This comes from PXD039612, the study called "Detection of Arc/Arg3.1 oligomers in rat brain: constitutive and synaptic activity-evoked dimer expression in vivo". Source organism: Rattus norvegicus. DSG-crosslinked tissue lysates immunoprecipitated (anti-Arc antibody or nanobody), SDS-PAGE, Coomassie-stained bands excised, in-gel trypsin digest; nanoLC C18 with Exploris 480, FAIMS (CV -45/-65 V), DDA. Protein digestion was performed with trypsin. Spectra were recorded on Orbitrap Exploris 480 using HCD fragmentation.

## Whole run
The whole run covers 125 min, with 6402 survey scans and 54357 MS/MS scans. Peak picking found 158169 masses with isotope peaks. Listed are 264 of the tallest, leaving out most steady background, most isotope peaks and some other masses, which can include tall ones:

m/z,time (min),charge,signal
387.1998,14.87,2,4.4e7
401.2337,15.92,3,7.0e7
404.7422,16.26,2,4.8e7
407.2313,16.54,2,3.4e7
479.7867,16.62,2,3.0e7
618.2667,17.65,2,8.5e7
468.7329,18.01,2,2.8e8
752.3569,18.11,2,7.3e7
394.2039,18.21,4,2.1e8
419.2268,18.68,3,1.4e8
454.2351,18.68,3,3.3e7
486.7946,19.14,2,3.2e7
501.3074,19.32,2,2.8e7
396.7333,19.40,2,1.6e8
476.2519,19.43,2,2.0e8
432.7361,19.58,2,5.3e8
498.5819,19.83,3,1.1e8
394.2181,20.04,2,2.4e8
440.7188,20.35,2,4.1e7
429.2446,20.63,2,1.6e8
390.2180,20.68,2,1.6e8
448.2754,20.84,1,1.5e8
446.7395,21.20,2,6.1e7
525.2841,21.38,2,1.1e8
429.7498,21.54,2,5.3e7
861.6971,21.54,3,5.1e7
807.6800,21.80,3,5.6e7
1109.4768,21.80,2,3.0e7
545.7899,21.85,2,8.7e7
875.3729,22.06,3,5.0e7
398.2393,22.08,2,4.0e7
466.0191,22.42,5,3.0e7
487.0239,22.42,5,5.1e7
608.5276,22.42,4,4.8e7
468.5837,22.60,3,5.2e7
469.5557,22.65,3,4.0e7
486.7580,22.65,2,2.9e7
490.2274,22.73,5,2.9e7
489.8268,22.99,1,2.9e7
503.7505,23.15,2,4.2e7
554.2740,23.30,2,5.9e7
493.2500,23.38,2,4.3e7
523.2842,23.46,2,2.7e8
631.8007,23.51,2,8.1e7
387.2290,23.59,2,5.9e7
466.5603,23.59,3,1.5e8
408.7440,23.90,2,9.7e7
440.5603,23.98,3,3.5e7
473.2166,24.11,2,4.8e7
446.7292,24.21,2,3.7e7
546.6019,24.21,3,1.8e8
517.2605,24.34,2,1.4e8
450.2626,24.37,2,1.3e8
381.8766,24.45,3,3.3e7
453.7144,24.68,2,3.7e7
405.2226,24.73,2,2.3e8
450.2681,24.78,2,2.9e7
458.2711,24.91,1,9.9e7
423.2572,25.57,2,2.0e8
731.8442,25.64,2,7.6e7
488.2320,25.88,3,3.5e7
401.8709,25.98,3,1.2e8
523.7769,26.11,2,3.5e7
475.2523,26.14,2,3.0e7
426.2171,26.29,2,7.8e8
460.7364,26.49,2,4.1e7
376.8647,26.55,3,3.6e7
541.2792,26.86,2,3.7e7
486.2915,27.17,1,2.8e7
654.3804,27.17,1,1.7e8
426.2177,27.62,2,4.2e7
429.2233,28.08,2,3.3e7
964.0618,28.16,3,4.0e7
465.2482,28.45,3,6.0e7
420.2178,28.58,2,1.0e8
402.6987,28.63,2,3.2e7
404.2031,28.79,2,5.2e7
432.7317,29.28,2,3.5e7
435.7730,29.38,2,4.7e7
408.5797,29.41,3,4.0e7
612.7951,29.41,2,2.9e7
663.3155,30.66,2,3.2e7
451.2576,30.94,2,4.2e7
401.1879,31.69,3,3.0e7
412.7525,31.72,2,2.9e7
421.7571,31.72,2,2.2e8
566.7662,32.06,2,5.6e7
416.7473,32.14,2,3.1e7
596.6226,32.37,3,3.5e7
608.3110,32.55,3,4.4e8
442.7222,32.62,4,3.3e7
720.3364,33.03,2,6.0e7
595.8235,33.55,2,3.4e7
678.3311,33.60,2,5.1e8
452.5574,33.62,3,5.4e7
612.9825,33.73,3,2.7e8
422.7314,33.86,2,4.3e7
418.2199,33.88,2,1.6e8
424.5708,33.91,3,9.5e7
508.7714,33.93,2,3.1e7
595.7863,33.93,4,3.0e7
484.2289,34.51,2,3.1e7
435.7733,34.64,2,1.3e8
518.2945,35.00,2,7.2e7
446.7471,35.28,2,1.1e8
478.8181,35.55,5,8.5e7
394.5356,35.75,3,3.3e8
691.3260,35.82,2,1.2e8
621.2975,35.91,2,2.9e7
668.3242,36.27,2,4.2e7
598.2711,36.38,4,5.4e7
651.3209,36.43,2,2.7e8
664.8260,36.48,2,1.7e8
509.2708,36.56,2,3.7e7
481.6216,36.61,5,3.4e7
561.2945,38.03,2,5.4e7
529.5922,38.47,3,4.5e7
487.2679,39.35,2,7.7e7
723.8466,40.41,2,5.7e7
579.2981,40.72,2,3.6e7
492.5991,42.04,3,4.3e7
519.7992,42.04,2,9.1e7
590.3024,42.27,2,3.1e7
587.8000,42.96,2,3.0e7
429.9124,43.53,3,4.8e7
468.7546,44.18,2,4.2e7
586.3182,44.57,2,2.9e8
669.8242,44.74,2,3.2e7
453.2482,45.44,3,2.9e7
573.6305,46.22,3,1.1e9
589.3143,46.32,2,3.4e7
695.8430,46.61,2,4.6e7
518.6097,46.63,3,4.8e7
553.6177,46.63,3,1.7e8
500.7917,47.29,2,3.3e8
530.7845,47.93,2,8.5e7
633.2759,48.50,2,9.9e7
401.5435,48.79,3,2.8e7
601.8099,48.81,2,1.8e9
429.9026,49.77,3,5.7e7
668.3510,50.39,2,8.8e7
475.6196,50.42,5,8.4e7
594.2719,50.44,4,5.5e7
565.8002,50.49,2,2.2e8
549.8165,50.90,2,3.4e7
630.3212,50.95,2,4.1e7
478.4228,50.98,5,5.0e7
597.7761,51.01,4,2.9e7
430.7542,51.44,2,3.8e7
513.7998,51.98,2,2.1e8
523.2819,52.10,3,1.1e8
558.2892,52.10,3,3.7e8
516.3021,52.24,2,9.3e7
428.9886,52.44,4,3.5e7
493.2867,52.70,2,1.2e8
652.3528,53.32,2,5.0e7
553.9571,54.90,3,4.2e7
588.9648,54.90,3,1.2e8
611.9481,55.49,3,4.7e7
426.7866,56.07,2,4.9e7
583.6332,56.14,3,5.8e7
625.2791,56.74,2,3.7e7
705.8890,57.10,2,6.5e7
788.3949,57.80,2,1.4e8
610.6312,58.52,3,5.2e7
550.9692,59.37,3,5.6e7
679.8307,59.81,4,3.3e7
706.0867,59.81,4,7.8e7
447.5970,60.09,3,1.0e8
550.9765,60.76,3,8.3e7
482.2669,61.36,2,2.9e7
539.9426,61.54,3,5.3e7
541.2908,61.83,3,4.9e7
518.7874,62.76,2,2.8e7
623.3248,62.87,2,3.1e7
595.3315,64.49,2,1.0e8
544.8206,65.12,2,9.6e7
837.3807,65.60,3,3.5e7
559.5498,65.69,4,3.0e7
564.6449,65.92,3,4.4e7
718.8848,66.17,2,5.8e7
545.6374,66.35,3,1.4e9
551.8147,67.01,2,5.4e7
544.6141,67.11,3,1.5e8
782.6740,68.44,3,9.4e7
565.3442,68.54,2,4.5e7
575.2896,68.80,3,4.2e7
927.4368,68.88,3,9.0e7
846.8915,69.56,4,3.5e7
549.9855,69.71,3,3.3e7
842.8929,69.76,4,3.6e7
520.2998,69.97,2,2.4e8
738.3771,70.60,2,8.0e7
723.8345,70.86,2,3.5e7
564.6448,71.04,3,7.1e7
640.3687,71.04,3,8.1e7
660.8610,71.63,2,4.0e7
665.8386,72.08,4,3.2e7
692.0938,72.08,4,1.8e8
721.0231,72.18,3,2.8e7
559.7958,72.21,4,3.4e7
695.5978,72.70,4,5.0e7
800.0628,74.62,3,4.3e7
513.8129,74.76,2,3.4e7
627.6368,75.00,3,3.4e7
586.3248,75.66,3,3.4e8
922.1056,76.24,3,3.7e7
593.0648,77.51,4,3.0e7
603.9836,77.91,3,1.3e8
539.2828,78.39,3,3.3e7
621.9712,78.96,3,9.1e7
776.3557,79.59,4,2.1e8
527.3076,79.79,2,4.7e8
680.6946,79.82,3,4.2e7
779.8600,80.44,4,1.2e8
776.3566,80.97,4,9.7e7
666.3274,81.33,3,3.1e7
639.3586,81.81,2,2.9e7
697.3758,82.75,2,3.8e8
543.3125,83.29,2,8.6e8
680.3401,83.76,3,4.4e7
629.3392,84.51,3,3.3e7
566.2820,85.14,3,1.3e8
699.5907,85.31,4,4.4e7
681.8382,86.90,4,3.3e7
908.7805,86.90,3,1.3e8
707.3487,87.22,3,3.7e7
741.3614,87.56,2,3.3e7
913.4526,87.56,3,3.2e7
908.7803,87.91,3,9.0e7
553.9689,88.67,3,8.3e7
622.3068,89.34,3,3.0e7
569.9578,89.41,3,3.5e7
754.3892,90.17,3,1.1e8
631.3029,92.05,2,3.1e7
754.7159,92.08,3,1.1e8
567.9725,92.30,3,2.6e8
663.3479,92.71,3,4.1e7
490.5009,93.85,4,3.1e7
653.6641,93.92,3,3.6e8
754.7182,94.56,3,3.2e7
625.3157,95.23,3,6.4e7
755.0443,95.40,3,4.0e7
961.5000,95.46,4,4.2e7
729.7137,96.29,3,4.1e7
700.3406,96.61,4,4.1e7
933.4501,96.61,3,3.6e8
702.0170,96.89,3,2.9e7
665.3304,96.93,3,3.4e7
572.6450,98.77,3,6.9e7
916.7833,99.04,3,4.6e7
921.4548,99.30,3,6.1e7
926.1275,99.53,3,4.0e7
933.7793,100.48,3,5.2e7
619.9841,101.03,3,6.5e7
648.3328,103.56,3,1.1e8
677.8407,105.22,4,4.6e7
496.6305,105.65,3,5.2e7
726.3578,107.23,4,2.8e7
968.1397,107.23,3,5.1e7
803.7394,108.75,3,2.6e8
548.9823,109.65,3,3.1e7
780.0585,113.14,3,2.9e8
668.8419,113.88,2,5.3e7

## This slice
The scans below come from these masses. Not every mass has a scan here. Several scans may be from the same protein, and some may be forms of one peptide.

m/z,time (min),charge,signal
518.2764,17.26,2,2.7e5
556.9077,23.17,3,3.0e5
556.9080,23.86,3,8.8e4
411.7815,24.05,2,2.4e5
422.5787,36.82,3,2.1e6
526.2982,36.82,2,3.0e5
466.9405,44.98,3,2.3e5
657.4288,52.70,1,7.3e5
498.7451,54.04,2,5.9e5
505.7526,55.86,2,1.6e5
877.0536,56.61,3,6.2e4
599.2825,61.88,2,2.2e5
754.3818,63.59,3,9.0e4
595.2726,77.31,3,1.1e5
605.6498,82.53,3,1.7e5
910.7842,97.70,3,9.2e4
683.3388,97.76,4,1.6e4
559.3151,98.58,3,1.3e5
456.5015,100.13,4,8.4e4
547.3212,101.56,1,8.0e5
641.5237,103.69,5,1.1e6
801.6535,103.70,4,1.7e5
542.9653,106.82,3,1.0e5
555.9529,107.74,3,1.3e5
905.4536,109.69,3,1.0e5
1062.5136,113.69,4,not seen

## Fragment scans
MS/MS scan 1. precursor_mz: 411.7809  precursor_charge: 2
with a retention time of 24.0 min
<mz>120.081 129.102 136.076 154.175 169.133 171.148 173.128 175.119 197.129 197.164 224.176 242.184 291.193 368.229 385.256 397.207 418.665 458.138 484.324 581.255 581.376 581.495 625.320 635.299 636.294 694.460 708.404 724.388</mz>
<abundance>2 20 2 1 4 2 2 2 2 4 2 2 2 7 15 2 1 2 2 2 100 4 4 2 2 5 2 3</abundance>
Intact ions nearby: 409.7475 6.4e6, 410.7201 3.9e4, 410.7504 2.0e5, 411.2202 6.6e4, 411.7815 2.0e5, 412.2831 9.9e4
Shortlist: {"KIPVPLR": "almost certain, 99%"}
Peak identities: 175.119 -> y1, 385.256 -> y3, 484.324 -> y4, 581.376 -> y5, 291.193 -> y5++, 694.460 -> y6, 242.184 -> b2, 368.229 -> y3-NH3, 224.176 -> b2-H2O, 169.133 -> int. PV-CO, 197.129 -> int. PV

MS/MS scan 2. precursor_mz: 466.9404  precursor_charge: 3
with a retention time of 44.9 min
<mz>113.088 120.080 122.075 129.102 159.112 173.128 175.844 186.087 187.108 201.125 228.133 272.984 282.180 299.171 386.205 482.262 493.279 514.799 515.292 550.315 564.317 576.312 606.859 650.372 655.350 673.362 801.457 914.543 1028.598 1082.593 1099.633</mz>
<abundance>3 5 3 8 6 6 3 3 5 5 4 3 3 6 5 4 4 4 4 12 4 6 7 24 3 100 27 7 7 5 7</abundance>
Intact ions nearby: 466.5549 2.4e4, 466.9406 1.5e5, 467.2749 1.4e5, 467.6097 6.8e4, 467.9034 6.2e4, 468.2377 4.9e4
Shortlist: {"VSLANLKPSLNSR": "almost certain, 99%"}
Peak identities: 576.312 -> y5, 673.362 -> y6, 801.457 -> y7, 914.543 -> y8, 1028.598 -> y9, 514.799 -> y9++, 1099.633 -> y10, 550.315 -> y10++, 606.859 -> y11++, 650.372 -> y12++, 187.108 -> b2, 655.350 -> y6-H2O, 1082.593 -> y10-NH3, 282.180 -> b3-H2O, 159.112 -> a2, 173.128 -> int. SL-CO, 186.087 -> int. AN, 201.125 -> int. SL, 228.133 -> int. NL, 299.171 -> int. LAN, 386.205 -> int. SLAN

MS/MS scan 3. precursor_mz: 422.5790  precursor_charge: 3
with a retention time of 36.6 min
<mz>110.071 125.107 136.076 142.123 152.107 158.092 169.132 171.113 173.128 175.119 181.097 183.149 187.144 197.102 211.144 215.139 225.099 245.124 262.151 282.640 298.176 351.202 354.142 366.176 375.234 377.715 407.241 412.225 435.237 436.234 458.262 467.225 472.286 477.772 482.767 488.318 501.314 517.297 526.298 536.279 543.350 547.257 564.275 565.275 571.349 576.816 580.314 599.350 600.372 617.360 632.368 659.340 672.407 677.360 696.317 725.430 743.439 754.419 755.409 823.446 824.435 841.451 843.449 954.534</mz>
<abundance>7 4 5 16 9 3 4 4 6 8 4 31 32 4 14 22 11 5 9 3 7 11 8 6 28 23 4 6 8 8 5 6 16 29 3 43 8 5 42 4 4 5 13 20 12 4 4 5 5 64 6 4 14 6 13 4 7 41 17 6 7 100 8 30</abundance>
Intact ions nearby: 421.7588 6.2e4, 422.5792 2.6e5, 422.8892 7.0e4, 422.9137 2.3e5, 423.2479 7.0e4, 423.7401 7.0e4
Shortlist: {"LTPLSHEIISR": "almost certain, 99%"}
Peak identities: 175.119 -> y1, 262.151 -> y2, 375.234 -> y3, 488.318 -> y4, 617.360 -> y5, 754.419 -> y6, 377.715 -> y6++, 841.451 -> y7, 954.534 -> y8, 477.772 -> y8++, 526.298 -> y9++, 351.202 -> y9+++, 576.816 -> y10++, 215.139 -> b2, 158.092 -> y1-NH3, 245.124 -> y2-NH3, 599.350 -> y5-H2O, 823.446 -> y7-H2O, 412.225 -> y7-H2O++, 517.297 -> y9-H2O++, 187.144 -> a2, 183.149 -> int. PL-CO, 197.102 -> int. SH-CO, 211.144 -> int. PL, 225.099 -> int. SH, 298.176 -> int. PLS, 354.142 -> int. SHE, 435.237 -> int. PLSH, 467.225 -> int. LSHE, 564.275 -> int. PLSHE, 677.360 -> int. PLSHEI, 110.071 -> H immonium

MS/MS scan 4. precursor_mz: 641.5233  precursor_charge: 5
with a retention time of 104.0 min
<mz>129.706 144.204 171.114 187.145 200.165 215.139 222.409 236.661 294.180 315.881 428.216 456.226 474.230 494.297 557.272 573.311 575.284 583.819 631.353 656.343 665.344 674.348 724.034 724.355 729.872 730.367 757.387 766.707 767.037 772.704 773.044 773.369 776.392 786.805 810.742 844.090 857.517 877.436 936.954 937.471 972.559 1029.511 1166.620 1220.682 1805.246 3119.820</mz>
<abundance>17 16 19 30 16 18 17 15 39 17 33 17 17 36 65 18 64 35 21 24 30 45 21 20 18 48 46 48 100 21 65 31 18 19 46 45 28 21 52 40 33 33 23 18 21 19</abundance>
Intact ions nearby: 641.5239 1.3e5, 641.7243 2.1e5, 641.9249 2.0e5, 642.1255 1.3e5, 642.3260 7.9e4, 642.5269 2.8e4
Shortlist: {"TPAGTFVTLEEGKGDLEEYGHDLLHTVFK": "almost certain, 99%"}
Peak identities: 294.180 -> y2, 494.297 -> y4, 631.353 -> y5, 857.517 -> y7, 972.559 -> y8, 1166.620 -> y10, 583.819 -> y10++, 665.344 -> y11++, 729.872 -> y12++, 936.954 -> y16++, 1029.511 -> y18++, 772.704 -> y20+++, 844.090 -> y22+++, 428.216 -> b5, 575.284 -> b6, 674.348 -> b7, 557.272 -> b6-H2O, 656.343 -> b7-H2O, 757.387 -> b8-H2O, 171.114 -> a2, 187.145 -> int. TL-CO, 215.139 -> int. TL, 474.230 -> int. PAGTF

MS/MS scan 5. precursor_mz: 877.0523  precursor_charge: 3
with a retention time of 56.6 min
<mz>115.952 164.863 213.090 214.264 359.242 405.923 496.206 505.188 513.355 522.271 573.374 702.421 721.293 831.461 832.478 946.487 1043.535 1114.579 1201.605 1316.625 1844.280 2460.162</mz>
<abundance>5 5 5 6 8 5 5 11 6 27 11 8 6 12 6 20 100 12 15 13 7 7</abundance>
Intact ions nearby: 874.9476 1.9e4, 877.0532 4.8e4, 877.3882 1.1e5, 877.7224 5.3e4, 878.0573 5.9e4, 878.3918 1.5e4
Shortlist: {"SSSNESFSSNQSADSAPDEETLALR": "highly likely, 90%"}
Peak identities: 359.242 -> y3, 573.374 -> y5, 702.421 -> y6, 831.461 -> y7, 946.487 -> y8, 1043.535 -> y9, 522.271 -> y9++, 1114.579 -> y10, 1201.605 -> y11, 1316.625 -> y12, 505.188 -> b5, 721.293 -> b7-H2O, 213.090 -> int. PD

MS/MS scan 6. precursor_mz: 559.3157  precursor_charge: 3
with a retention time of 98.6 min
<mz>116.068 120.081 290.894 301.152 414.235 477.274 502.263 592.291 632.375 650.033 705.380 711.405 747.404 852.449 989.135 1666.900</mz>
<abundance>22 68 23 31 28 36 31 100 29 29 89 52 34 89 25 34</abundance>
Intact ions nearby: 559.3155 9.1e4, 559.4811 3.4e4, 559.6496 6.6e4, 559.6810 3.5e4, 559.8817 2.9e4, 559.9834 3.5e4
Shortlist: {"VSNIPSLIFLDATTGK": "highly likely, 90%"}
Peak identities: 477.274 -> y5, 592.291 -> y6, 705.380 -> y7, 852.449 -> y8, 301.152 -> b3, 414.235 -> b4, 711.405 -> b7, 120.081 -> F immonium

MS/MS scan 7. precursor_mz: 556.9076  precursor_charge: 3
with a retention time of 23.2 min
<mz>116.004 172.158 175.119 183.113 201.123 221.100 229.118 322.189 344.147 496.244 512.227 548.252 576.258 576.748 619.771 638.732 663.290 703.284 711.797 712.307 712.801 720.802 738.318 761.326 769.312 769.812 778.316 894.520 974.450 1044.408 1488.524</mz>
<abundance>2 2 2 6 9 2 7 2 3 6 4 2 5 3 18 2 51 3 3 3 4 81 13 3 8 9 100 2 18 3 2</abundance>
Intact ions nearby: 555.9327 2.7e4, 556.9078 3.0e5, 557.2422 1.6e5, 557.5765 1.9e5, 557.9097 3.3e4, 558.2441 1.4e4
Shortlist: {"LDDSSC(+57.02)PRPEC(+71.04)YR": "more likely than not, 75%"}
Peak identities: 175.119 -> y1, 512.227 -> y3, 738.318 -> y5, 496.244 -> y7++, 576.258 -> y8++, 619.771 -> y9++, 663.290 -> y10++, 720.802 -> y11++, 778.316 -> y12++, 229.118 -> b2, 344.147 -> b3, 974.450 -> y7-NH3, 711.797 -> y11-H2O++, 769.312 -> y12-H2O++, 201.123 -> a2, 769.812 -> y12-H2O++ iso1

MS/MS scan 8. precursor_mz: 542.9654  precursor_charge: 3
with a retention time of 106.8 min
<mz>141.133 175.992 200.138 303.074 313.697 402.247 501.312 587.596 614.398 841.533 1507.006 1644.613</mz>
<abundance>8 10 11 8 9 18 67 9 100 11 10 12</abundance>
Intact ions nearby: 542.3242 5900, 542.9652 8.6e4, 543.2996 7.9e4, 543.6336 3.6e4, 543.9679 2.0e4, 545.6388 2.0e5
Shortlist: {"NLNSEIDNILVNLR": "highly likely, 90%"}
Peak identities: 402.247 -> y3, 501.312 -> y4, 614.398 -> y5, 841.533 -> y7, 200.138 -> a2

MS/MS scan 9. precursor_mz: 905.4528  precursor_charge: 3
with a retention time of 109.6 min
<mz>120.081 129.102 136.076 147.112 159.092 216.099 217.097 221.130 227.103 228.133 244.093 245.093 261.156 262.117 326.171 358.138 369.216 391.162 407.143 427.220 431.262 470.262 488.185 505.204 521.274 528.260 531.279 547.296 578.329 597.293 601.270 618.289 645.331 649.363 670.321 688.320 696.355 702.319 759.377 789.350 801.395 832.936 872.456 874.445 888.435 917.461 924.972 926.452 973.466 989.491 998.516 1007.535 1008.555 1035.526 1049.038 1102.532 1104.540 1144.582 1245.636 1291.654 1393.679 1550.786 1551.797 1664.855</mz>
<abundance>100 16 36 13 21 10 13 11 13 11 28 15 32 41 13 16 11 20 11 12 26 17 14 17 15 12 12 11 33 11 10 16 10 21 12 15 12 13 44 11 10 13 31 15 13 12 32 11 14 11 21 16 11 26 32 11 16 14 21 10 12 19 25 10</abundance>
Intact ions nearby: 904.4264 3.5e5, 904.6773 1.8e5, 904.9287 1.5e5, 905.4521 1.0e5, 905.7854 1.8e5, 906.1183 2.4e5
Shortlist: {"FNENITFGQLGTFTHNMLAFGLNK": "almost certain, 99%"}
Peak identities: 147.112 -> y1, 261.156 -> y2, 431.262 -> y4, 578.329 -> y5, 649.363 -> y6, 1007.535 -> y9, 1144.582 -> y10, 1245.636 -> y11, 1550.786 -> y14, 924.972 -> y17++, 998.516 -> y18++, 1049.038 -> y19++, 262.117 -> b2, 391.162 -> b3, 505.204 -> b4, 618.289 -> b5, 129.102 -> y1-H2O, 989.491 -> y18-H2O++, 245.093 -> b2-NH3, 488.185 -> b4-NH3, 601.270 -> b5-NH3, 702.319 -> b6-NH3, 216.099 -> int. NE-CO, 228.133 -> int. NI, 244.093 -> int. NE, 358.138 -> int. NEN, 120.081 -> F immonium, 1551.797 -> y14 iso1

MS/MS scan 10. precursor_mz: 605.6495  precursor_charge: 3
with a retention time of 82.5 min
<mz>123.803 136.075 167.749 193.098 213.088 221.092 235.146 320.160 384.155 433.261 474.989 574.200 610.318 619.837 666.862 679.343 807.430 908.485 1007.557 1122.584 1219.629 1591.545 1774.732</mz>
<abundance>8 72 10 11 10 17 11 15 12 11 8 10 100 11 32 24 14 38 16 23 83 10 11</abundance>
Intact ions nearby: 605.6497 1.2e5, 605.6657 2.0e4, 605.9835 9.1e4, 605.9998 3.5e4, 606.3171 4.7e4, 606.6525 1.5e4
Shortlist: {"YGYVLPDVTKDELFR": "almost certain, 99%"}
Peak identities: 679.343 -> y5, 807.430 -> y6, 908.485 -> y7, 1007.557 -> y8, 1122.584 -> y9, 1219.629 -> y10, 610.318 -> y10++, 666.862 -> y11++, 221.092 -> b2, 384.155 -> b3, 193.098 -> a2, 213.088 -> int. PD, 320.160 -> int. GYV, 136.075 -> Y immonium

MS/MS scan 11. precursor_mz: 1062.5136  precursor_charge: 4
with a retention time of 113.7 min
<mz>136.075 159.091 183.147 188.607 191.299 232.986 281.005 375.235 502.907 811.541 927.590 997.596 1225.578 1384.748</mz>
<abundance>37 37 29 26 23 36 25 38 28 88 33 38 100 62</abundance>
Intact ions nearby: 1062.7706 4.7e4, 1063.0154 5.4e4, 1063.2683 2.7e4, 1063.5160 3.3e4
Shortlist: {"KSDLFQDDLYPDTAGPDAALEAEDWVSGQDADPILISLR": "about even, 60%"}
Peak identities: 375.235 -> y3, 811.541 -> y7, 997.596 -> y9, 1384.748 -> y13, 1225.578 -> b10, 136.075 -> Y immonium, 159.091 -> W immonium

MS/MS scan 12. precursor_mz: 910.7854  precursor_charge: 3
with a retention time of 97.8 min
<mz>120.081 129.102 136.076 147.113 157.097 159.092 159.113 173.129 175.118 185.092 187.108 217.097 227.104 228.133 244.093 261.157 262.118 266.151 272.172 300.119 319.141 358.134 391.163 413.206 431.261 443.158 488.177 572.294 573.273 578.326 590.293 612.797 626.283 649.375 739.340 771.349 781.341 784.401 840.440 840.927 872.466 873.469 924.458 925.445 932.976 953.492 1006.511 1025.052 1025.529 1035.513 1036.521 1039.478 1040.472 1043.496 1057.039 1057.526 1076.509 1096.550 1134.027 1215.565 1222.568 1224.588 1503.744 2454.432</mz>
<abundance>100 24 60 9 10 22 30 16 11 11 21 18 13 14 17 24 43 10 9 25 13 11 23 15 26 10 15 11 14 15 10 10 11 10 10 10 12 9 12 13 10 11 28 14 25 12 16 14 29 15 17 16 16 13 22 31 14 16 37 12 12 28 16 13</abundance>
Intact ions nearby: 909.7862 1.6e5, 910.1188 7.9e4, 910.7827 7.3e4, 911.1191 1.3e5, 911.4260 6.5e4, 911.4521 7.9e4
Relative to scan 9, this peptide measures about 16.00 Da heavier. Recurring here: scan 9's b2, b3, y1, y2, y4, y5 and y6. Shifted by that mass, divided by the ion's charge: that scan's y17++ to 932.976, y18++ to 1006.511, y19++ to 1057.039.
Shortlist: {"FNENITFGQLGTFTHNM(+15.99)LAFGLNK": "highly likely, 90%"}
Peak identities: 147.113 -> y1, 261.157 -> y2, 431.261 -> y4, 578.326 -> y5, 649.375 -> y6, 840.440 -> y15++, 932.976 -> y17++, 1006.511 -> y18++, 1057.039 -> y19++, 262.118 -> b2, 391.163 -> b3, 129.102 -> y1-H2O, 572.294 -> y10-NH3++, 924.458 -> y17-NH3++, 488.177 -> b4-NH3, 120.081 -> F immonium

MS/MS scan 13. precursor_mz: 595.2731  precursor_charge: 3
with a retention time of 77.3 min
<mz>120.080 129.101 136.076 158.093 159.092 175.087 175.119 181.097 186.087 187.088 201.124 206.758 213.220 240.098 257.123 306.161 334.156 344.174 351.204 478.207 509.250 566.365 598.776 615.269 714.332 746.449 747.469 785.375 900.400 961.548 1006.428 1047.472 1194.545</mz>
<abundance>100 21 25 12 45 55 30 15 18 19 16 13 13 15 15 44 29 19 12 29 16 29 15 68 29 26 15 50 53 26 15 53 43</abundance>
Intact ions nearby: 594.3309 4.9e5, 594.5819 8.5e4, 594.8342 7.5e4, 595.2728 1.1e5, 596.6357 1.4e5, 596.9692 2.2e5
Shortlist: {"FWNAAFFDAVHC(+57.02)E(+14.02)R": "highly likely, 90%"}
Peak identities: 175.119 -> y1, 478.207 -> y3, 615.269 -> y4, 714.332 -> y5, 785.375 -> y6, 900.400 -> y7, 1047.472 -> y8, 1194.545 -> y9, 334.156 -> b2, 158.093 -> y1-NH3, 306.161 -> a2, 186.087 -> int. NA, 257.123 -> int. NAA, 120.080 -> F immonium, 159.092 -> W immonium

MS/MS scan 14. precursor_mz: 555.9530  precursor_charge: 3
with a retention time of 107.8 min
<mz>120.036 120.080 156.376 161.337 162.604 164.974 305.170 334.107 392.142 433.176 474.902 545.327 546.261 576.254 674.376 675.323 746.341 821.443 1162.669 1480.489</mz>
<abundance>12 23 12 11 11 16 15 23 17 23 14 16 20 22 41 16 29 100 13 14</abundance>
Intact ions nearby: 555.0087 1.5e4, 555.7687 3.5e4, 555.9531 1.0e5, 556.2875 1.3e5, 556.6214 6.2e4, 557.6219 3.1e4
Shortlist: {"ADM(+15.99)VIEAVFEDLAVK": "almost certain, 99%"}
Peak identities: 545.327 -> y5, 674.376 -> y6, 821.443 -> y7, 334.107 -> b3, 433.176 -> b4, 546.261 -> b5, 746.341 -> b7, 120.080 -> F immonium

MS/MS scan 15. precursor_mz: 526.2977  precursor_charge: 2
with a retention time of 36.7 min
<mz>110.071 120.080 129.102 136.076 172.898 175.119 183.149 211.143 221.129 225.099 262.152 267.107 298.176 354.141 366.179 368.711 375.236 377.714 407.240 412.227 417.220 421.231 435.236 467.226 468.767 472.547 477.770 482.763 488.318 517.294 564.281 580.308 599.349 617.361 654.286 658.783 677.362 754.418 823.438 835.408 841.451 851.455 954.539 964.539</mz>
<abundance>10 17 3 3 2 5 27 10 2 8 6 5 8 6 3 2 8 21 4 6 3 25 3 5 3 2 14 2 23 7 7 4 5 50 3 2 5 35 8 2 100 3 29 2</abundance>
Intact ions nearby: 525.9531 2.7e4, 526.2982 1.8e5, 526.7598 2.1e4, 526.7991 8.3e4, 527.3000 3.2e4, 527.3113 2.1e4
Against scan 3, this peptide measures about 214.13 Da lighter. The two peak together, so the shorter may have broken off the longer in the ion source. The peaks in common include scan 3's y3, y4, y5, y6, y6++, y7, y8 and y8++.
Shortlist: {"PLSHEIISR": "almost certain, 99%"}
Peak identities: 175.119 -> y1, 262.152 -> y2, 375.236 -> y3, 488.318 -> y4, 617.361 -> y5, 754.418 -> y6, 377.714 -> y6++, 841.451 -> y7, 421.231 -> y7++, 954.539 -> y8, 477.770 -> y8++, 211.143 -> b2, 298.176 -> b3, 435.236 -> b4, 564.281 -> b5, 677.362 -> b6, 599.349 -> y5-H2O, 368.711 -> y6-H2O++, 823.438 -> y7-H2O, 412.227 -> y7-H2O++, 468.767 -> y8-H2O++, 417.220 -> b4-H2O, 183.149 -> a2, 407.240 -> a4, 517.294 -> prec-H2O++, 225.099 -> int. SH, 267.107 -> int. HE, 354.141 -> int. SHE, 467.226 -> int. LSHE, 110.071 -> H immonium

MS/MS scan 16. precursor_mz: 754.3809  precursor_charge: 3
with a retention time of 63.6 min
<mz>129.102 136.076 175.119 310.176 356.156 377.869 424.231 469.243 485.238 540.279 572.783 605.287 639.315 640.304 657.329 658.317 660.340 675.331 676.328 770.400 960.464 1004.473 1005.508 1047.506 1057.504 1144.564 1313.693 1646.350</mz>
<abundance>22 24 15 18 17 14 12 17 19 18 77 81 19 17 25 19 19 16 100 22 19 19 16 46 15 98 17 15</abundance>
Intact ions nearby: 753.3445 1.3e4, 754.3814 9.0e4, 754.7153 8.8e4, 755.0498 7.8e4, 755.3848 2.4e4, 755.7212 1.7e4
Shortlist: {"SGVSTATAITDIPSGNLAGSGEAGK": "highly likely, 90%"}
Peak identities: 605.287 -> y7, 676.328 -> y8, 960.464 -> y11, 1047.506 -> y12, 1144.564 -> y13, 572.783 -> y13++, 675.331 -> b8, 1004.473 -> b11, 129.102 -> y1-H2O, 658.317 -> y8-H2O, 485.238 -> b6-H2O, 657.329 -> b8-H2O, 770.400 -> b9-H2O, 356.156 -> int. PSGN, 469.243 -> int. PSGNL, 540.279 -> int. PSGNLA

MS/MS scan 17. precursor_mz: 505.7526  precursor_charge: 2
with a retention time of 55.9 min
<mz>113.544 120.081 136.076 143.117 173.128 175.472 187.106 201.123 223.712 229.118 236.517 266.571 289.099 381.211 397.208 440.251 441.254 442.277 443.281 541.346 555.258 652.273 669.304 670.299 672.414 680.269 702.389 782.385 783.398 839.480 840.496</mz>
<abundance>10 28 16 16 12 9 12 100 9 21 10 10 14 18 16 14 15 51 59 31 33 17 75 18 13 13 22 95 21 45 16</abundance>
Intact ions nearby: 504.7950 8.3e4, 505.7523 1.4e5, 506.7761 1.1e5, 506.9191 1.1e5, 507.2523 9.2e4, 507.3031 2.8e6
Shortlist: {"DLLNC(+71.04)SFK": "highly likely, 90%"}
Peak identities: 381.211 -> y3, 555.258 -> y4, 669.304 -> y5, 782.385 -> y6, 229.118 -> b2, 652.273 -> y5-NH3, 201.123 -> a2, 120.081 -> F immonium

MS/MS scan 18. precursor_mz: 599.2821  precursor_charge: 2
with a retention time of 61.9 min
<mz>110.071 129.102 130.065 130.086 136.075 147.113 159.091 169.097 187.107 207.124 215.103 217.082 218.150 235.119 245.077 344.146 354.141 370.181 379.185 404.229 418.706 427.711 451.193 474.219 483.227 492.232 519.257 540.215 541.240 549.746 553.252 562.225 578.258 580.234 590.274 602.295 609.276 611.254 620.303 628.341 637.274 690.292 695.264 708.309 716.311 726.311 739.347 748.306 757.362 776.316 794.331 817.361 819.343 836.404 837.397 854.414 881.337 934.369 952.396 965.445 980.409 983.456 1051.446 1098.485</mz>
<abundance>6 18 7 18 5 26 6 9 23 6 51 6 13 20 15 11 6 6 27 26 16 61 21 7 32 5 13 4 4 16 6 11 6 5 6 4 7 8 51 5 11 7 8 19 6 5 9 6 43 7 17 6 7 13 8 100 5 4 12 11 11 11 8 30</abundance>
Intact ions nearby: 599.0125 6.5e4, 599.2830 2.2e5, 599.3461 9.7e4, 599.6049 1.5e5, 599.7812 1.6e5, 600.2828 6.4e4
Shortlist: {"VDEMRGYAEK": "more likely than not, 75%", "VDEMRGYEAK": "less likely, 10%"}
These differ by one swap of neighbours.
Peak identities for the first candidate: 147.113 -> y1, 854.414 -> y7, 427.711 -> y7++, 983.456 -> y8, 492.232 -> y8++, 1098.485 -> y9, 549.746 -> y9++, 215.103 -> b2, 344.146 -> b3, 1051.446 -> b9, 129.102 -> y1-H2O, 130.086 -> y1-NH3, 836.404 -> y7-H2O, 837.397 -> y7-NH3, 418.706 -> y7-H2O++, 965.445 -> y8-H2O, 483.227 -> y8-H2O++, 187.107 -> a2, 590.274 -> prec-H2O++, 217.082 -> int. DE-CO, 245.077 -> int. DE, 136.075 -> Y immonium

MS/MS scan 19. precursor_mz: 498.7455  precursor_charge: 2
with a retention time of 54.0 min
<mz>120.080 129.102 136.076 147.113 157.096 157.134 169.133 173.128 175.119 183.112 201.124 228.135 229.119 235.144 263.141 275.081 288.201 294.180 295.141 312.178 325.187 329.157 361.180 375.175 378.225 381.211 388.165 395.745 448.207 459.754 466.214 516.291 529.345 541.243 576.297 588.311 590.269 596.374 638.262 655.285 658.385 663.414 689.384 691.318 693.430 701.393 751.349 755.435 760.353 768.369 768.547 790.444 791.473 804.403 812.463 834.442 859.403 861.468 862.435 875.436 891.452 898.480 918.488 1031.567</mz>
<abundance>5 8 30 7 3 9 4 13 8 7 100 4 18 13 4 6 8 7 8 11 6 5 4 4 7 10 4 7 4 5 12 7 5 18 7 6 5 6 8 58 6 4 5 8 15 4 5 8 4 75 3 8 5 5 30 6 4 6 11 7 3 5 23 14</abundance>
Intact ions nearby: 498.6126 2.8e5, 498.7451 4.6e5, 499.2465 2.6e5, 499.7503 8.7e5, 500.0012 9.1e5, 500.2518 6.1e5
Against scan 17, the neutral mass is about 14.01 Da lighter. The peaks in common include that scan's b2 and y3. Moved by the same mass: that scan's y4 to 541.243, y5 to 655.285, y6 to 768.369.
Shortlist: {"DLLNC(+57.02)SFK": "almost certain, 99%"}
Peak identities: 147.113 -> y1, 294.180 -> y2, 381.211 -> y3, 541.243 -> y4, 655.285 -> y5, 768.369 -> y6, 229.119 -> b2, 129.102 -> y1-H2O, 638.262 -> y5-NH3, 751.349 -> y6-NH3, 201.124 -> a2, 228.135 -> int. LN, 275.081 -> int. NC(+57.02), 388.165 -> int. LNC(+57.02), 120.080 -> F immonium

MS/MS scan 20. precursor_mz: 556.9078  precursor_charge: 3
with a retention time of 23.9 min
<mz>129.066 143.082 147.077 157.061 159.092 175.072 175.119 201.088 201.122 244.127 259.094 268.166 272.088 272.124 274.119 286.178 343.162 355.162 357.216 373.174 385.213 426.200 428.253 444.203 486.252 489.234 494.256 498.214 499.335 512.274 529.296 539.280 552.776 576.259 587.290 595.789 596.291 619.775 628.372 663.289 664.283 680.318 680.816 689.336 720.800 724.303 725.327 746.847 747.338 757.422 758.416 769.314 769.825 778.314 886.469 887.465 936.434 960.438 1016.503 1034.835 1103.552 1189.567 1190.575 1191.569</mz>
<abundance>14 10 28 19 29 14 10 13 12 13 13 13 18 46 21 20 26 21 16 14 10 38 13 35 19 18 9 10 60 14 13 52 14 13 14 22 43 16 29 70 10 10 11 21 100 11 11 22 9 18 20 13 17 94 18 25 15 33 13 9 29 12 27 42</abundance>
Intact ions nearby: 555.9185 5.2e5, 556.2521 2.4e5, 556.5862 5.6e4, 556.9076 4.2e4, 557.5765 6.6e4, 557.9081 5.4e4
Shortlist: {"LDDSSC(+71.04)PRPEC(+57.02)YR": "highly likely, 90%"}
Peak identities: 175.119 -> y1, 498.214 -> y3, 724.303 -> y5, 489.234 -> y7++, 576.259 -> y8++, 619.775 -> y9++, 663.289 -> y10++, 720.800 -> y11++, 778.314 -> y12++, 960.438 -> y7-NH3, 769.314 -> y12-H2O++, 201.122 -> a2

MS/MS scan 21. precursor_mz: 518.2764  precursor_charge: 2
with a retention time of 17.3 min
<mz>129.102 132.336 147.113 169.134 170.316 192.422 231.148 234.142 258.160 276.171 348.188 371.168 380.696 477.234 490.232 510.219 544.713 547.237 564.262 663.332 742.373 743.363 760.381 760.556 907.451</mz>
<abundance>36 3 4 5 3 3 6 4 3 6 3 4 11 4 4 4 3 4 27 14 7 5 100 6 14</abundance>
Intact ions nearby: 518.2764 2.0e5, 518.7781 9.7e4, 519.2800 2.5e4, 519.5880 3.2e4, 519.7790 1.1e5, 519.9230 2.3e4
Shortlist: {"KFPVSENSK": "almost certain, 99%"}
Peak identities: 147.113 -> y1, 234.142 -> y2, 348.188 -> y3, 477.234 -> y4, 564.262 -> y5, 663.332 -> y6, 760.381 -> y7, 380.696 -> y7++, 907.451 -> y8, 276.171 -> b2, 129.102 -> y1-H2O, 547.237 -> y5-NH3, 742.373 -> y7-H2O, 743.363 -> y7-NH3, 258.160 -> b2-H2O

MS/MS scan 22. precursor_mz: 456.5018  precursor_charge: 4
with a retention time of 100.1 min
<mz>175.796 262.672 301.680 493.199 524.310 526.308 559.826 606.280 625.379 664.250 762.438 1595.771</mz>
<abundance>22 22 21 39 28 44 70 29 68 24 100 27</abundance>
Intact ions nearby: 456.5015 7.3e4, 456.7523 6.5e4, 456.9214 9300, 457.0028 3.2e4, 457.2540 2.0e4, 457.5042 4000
Shortlist: {"FTEDLVASVVHVLTHR": "highly likely, 90%"}
Peak identities: 526.308 -> y4, 625.379 -> y5, 762.438 -> y6, 524.310 -> y9++, 559.826 -> y10++, 493.199 -> b4, 606.280 -> b5

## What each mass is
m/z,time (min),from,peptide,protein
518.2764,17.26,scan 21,KFPVSENSK,Nampt
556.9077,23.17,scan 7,LDDSSC(+57.02)PRPEC(+71.04)YR (uncertain),"Eif2s3y, if the peptide is right"
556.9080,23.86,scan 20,LDDSSC(+71.04)PRPEC(+57.02)YR,Eif2s3y
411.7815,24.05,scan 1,KIPVPLR,Eif2s3y
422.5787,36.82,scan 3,LTPLSHEIISR,Eif2s3y
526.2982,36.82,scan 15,PLSHEIISR,Eif2s3y
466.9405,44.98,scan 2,VSLANLKPSLNSR,Mrpl15
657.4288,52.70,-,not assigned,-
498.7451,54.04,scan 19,DLLNC(+57.02)SFK,Nampt
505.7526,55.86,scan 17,DLLNC(+71.04)SFK,Nampt
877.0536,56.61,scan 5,SSSNESFSSNQSADSAPDEETLALR,SBF1/SBF2 domain-containing protein (A6IZL7)
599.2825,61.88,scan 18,VDEMRGYAEK (uncertain),"Mrpl17, if the peptide is right"
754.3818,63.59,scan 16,SGVSTATAITDIPSGNLAGSGEAGK,Coro1b
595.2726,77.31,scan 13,FWNAAFFDAVHC(+57.02)E(+14.02)R,SBF1/SBF2 domain-containing protein (A6IZL7)
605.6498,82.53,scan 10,YGYVLPDVTKDELFR,Mrpl15
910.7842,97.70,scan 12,FNENITFGQLGTFTHNM(+15.99)LAFGLNK,SBF1/SBF2 domain-containing protein (A6IZL7)
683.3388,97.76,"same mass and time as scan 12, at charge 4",FNENITFGQLGTFTHNM(+15.99)LAFGLNK,SBF1/SBF2 domain-containing protein (A6IZL7)
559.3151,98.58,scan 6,VSNIPSLIFLDATTGK,Nxn
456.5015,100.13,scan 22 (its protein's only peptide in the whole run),FTEDLVASVVHVLTHR,Meak7 (rests on one peptide)
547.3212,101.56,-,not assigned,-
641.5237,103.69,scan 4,TPAGTFVTLEEGKGDLEEYGHDLLHTVFK,Nampt
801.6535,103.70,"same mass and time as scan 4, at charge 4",TPAGTFVTLEEGKGDLEEYGHDLLHTVFK,Nampt
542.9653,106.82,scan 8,NLNSEIDNILVNLR,Hadha
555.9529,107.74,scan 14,ADM(+15.99)VIEAVFEDLAVK,Hadha
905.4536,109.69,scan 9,FNENITFGQLGTFTHNMLAFGLNK,SBF1/SBF2 domain-containing protein (A6IZL7)
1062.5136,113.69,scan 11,KSDLFQDDLYPDTAGPDAALEAEDWVSGQDADPILISLR (uncertain),"Coro1b, if the peptide is right"

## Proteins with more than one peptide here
- Scans 1, 3, 15 and 20: 4 peptides of Eukaryotic translation initiation factor 2 subunit 3, Y-linked (Eif2s3y, C9WPN6). These scans cover residues 28-38, 91-103 and 242-248 of its 472 residues. Scan 7 may belong here too.
- Scans 2 and 10: 2 peptides of Large ribosomal subunit protein uL15m (Mrpl15, A6JFJ5). These scans cover residues 21-33 and 239-253 of its 295 residues.
- Scans 4, 17, 19 and 21: 3 peptides of Nicotinamide phosphoribosyltransferase (Nampt, Q80Z29). These scans cover residues 331-339, 393-400 and 435-463 of its 491 residues.
- Scans 5, 9, 12 and 13: 3 peptides of SBF1/SBF2 domain-containing protein (6430548M08Rikl, A6IZL7). These scans cover residues 72-96, 302-315 and 350-373 of its 407 residues.
- Scans 8 and 14: 2 peptides of Trifunctional enzyme subunit alpha, mitochondrial (Hadha, Q64428). These scans cover residues 441-455 and 647-660 of its 763 residues.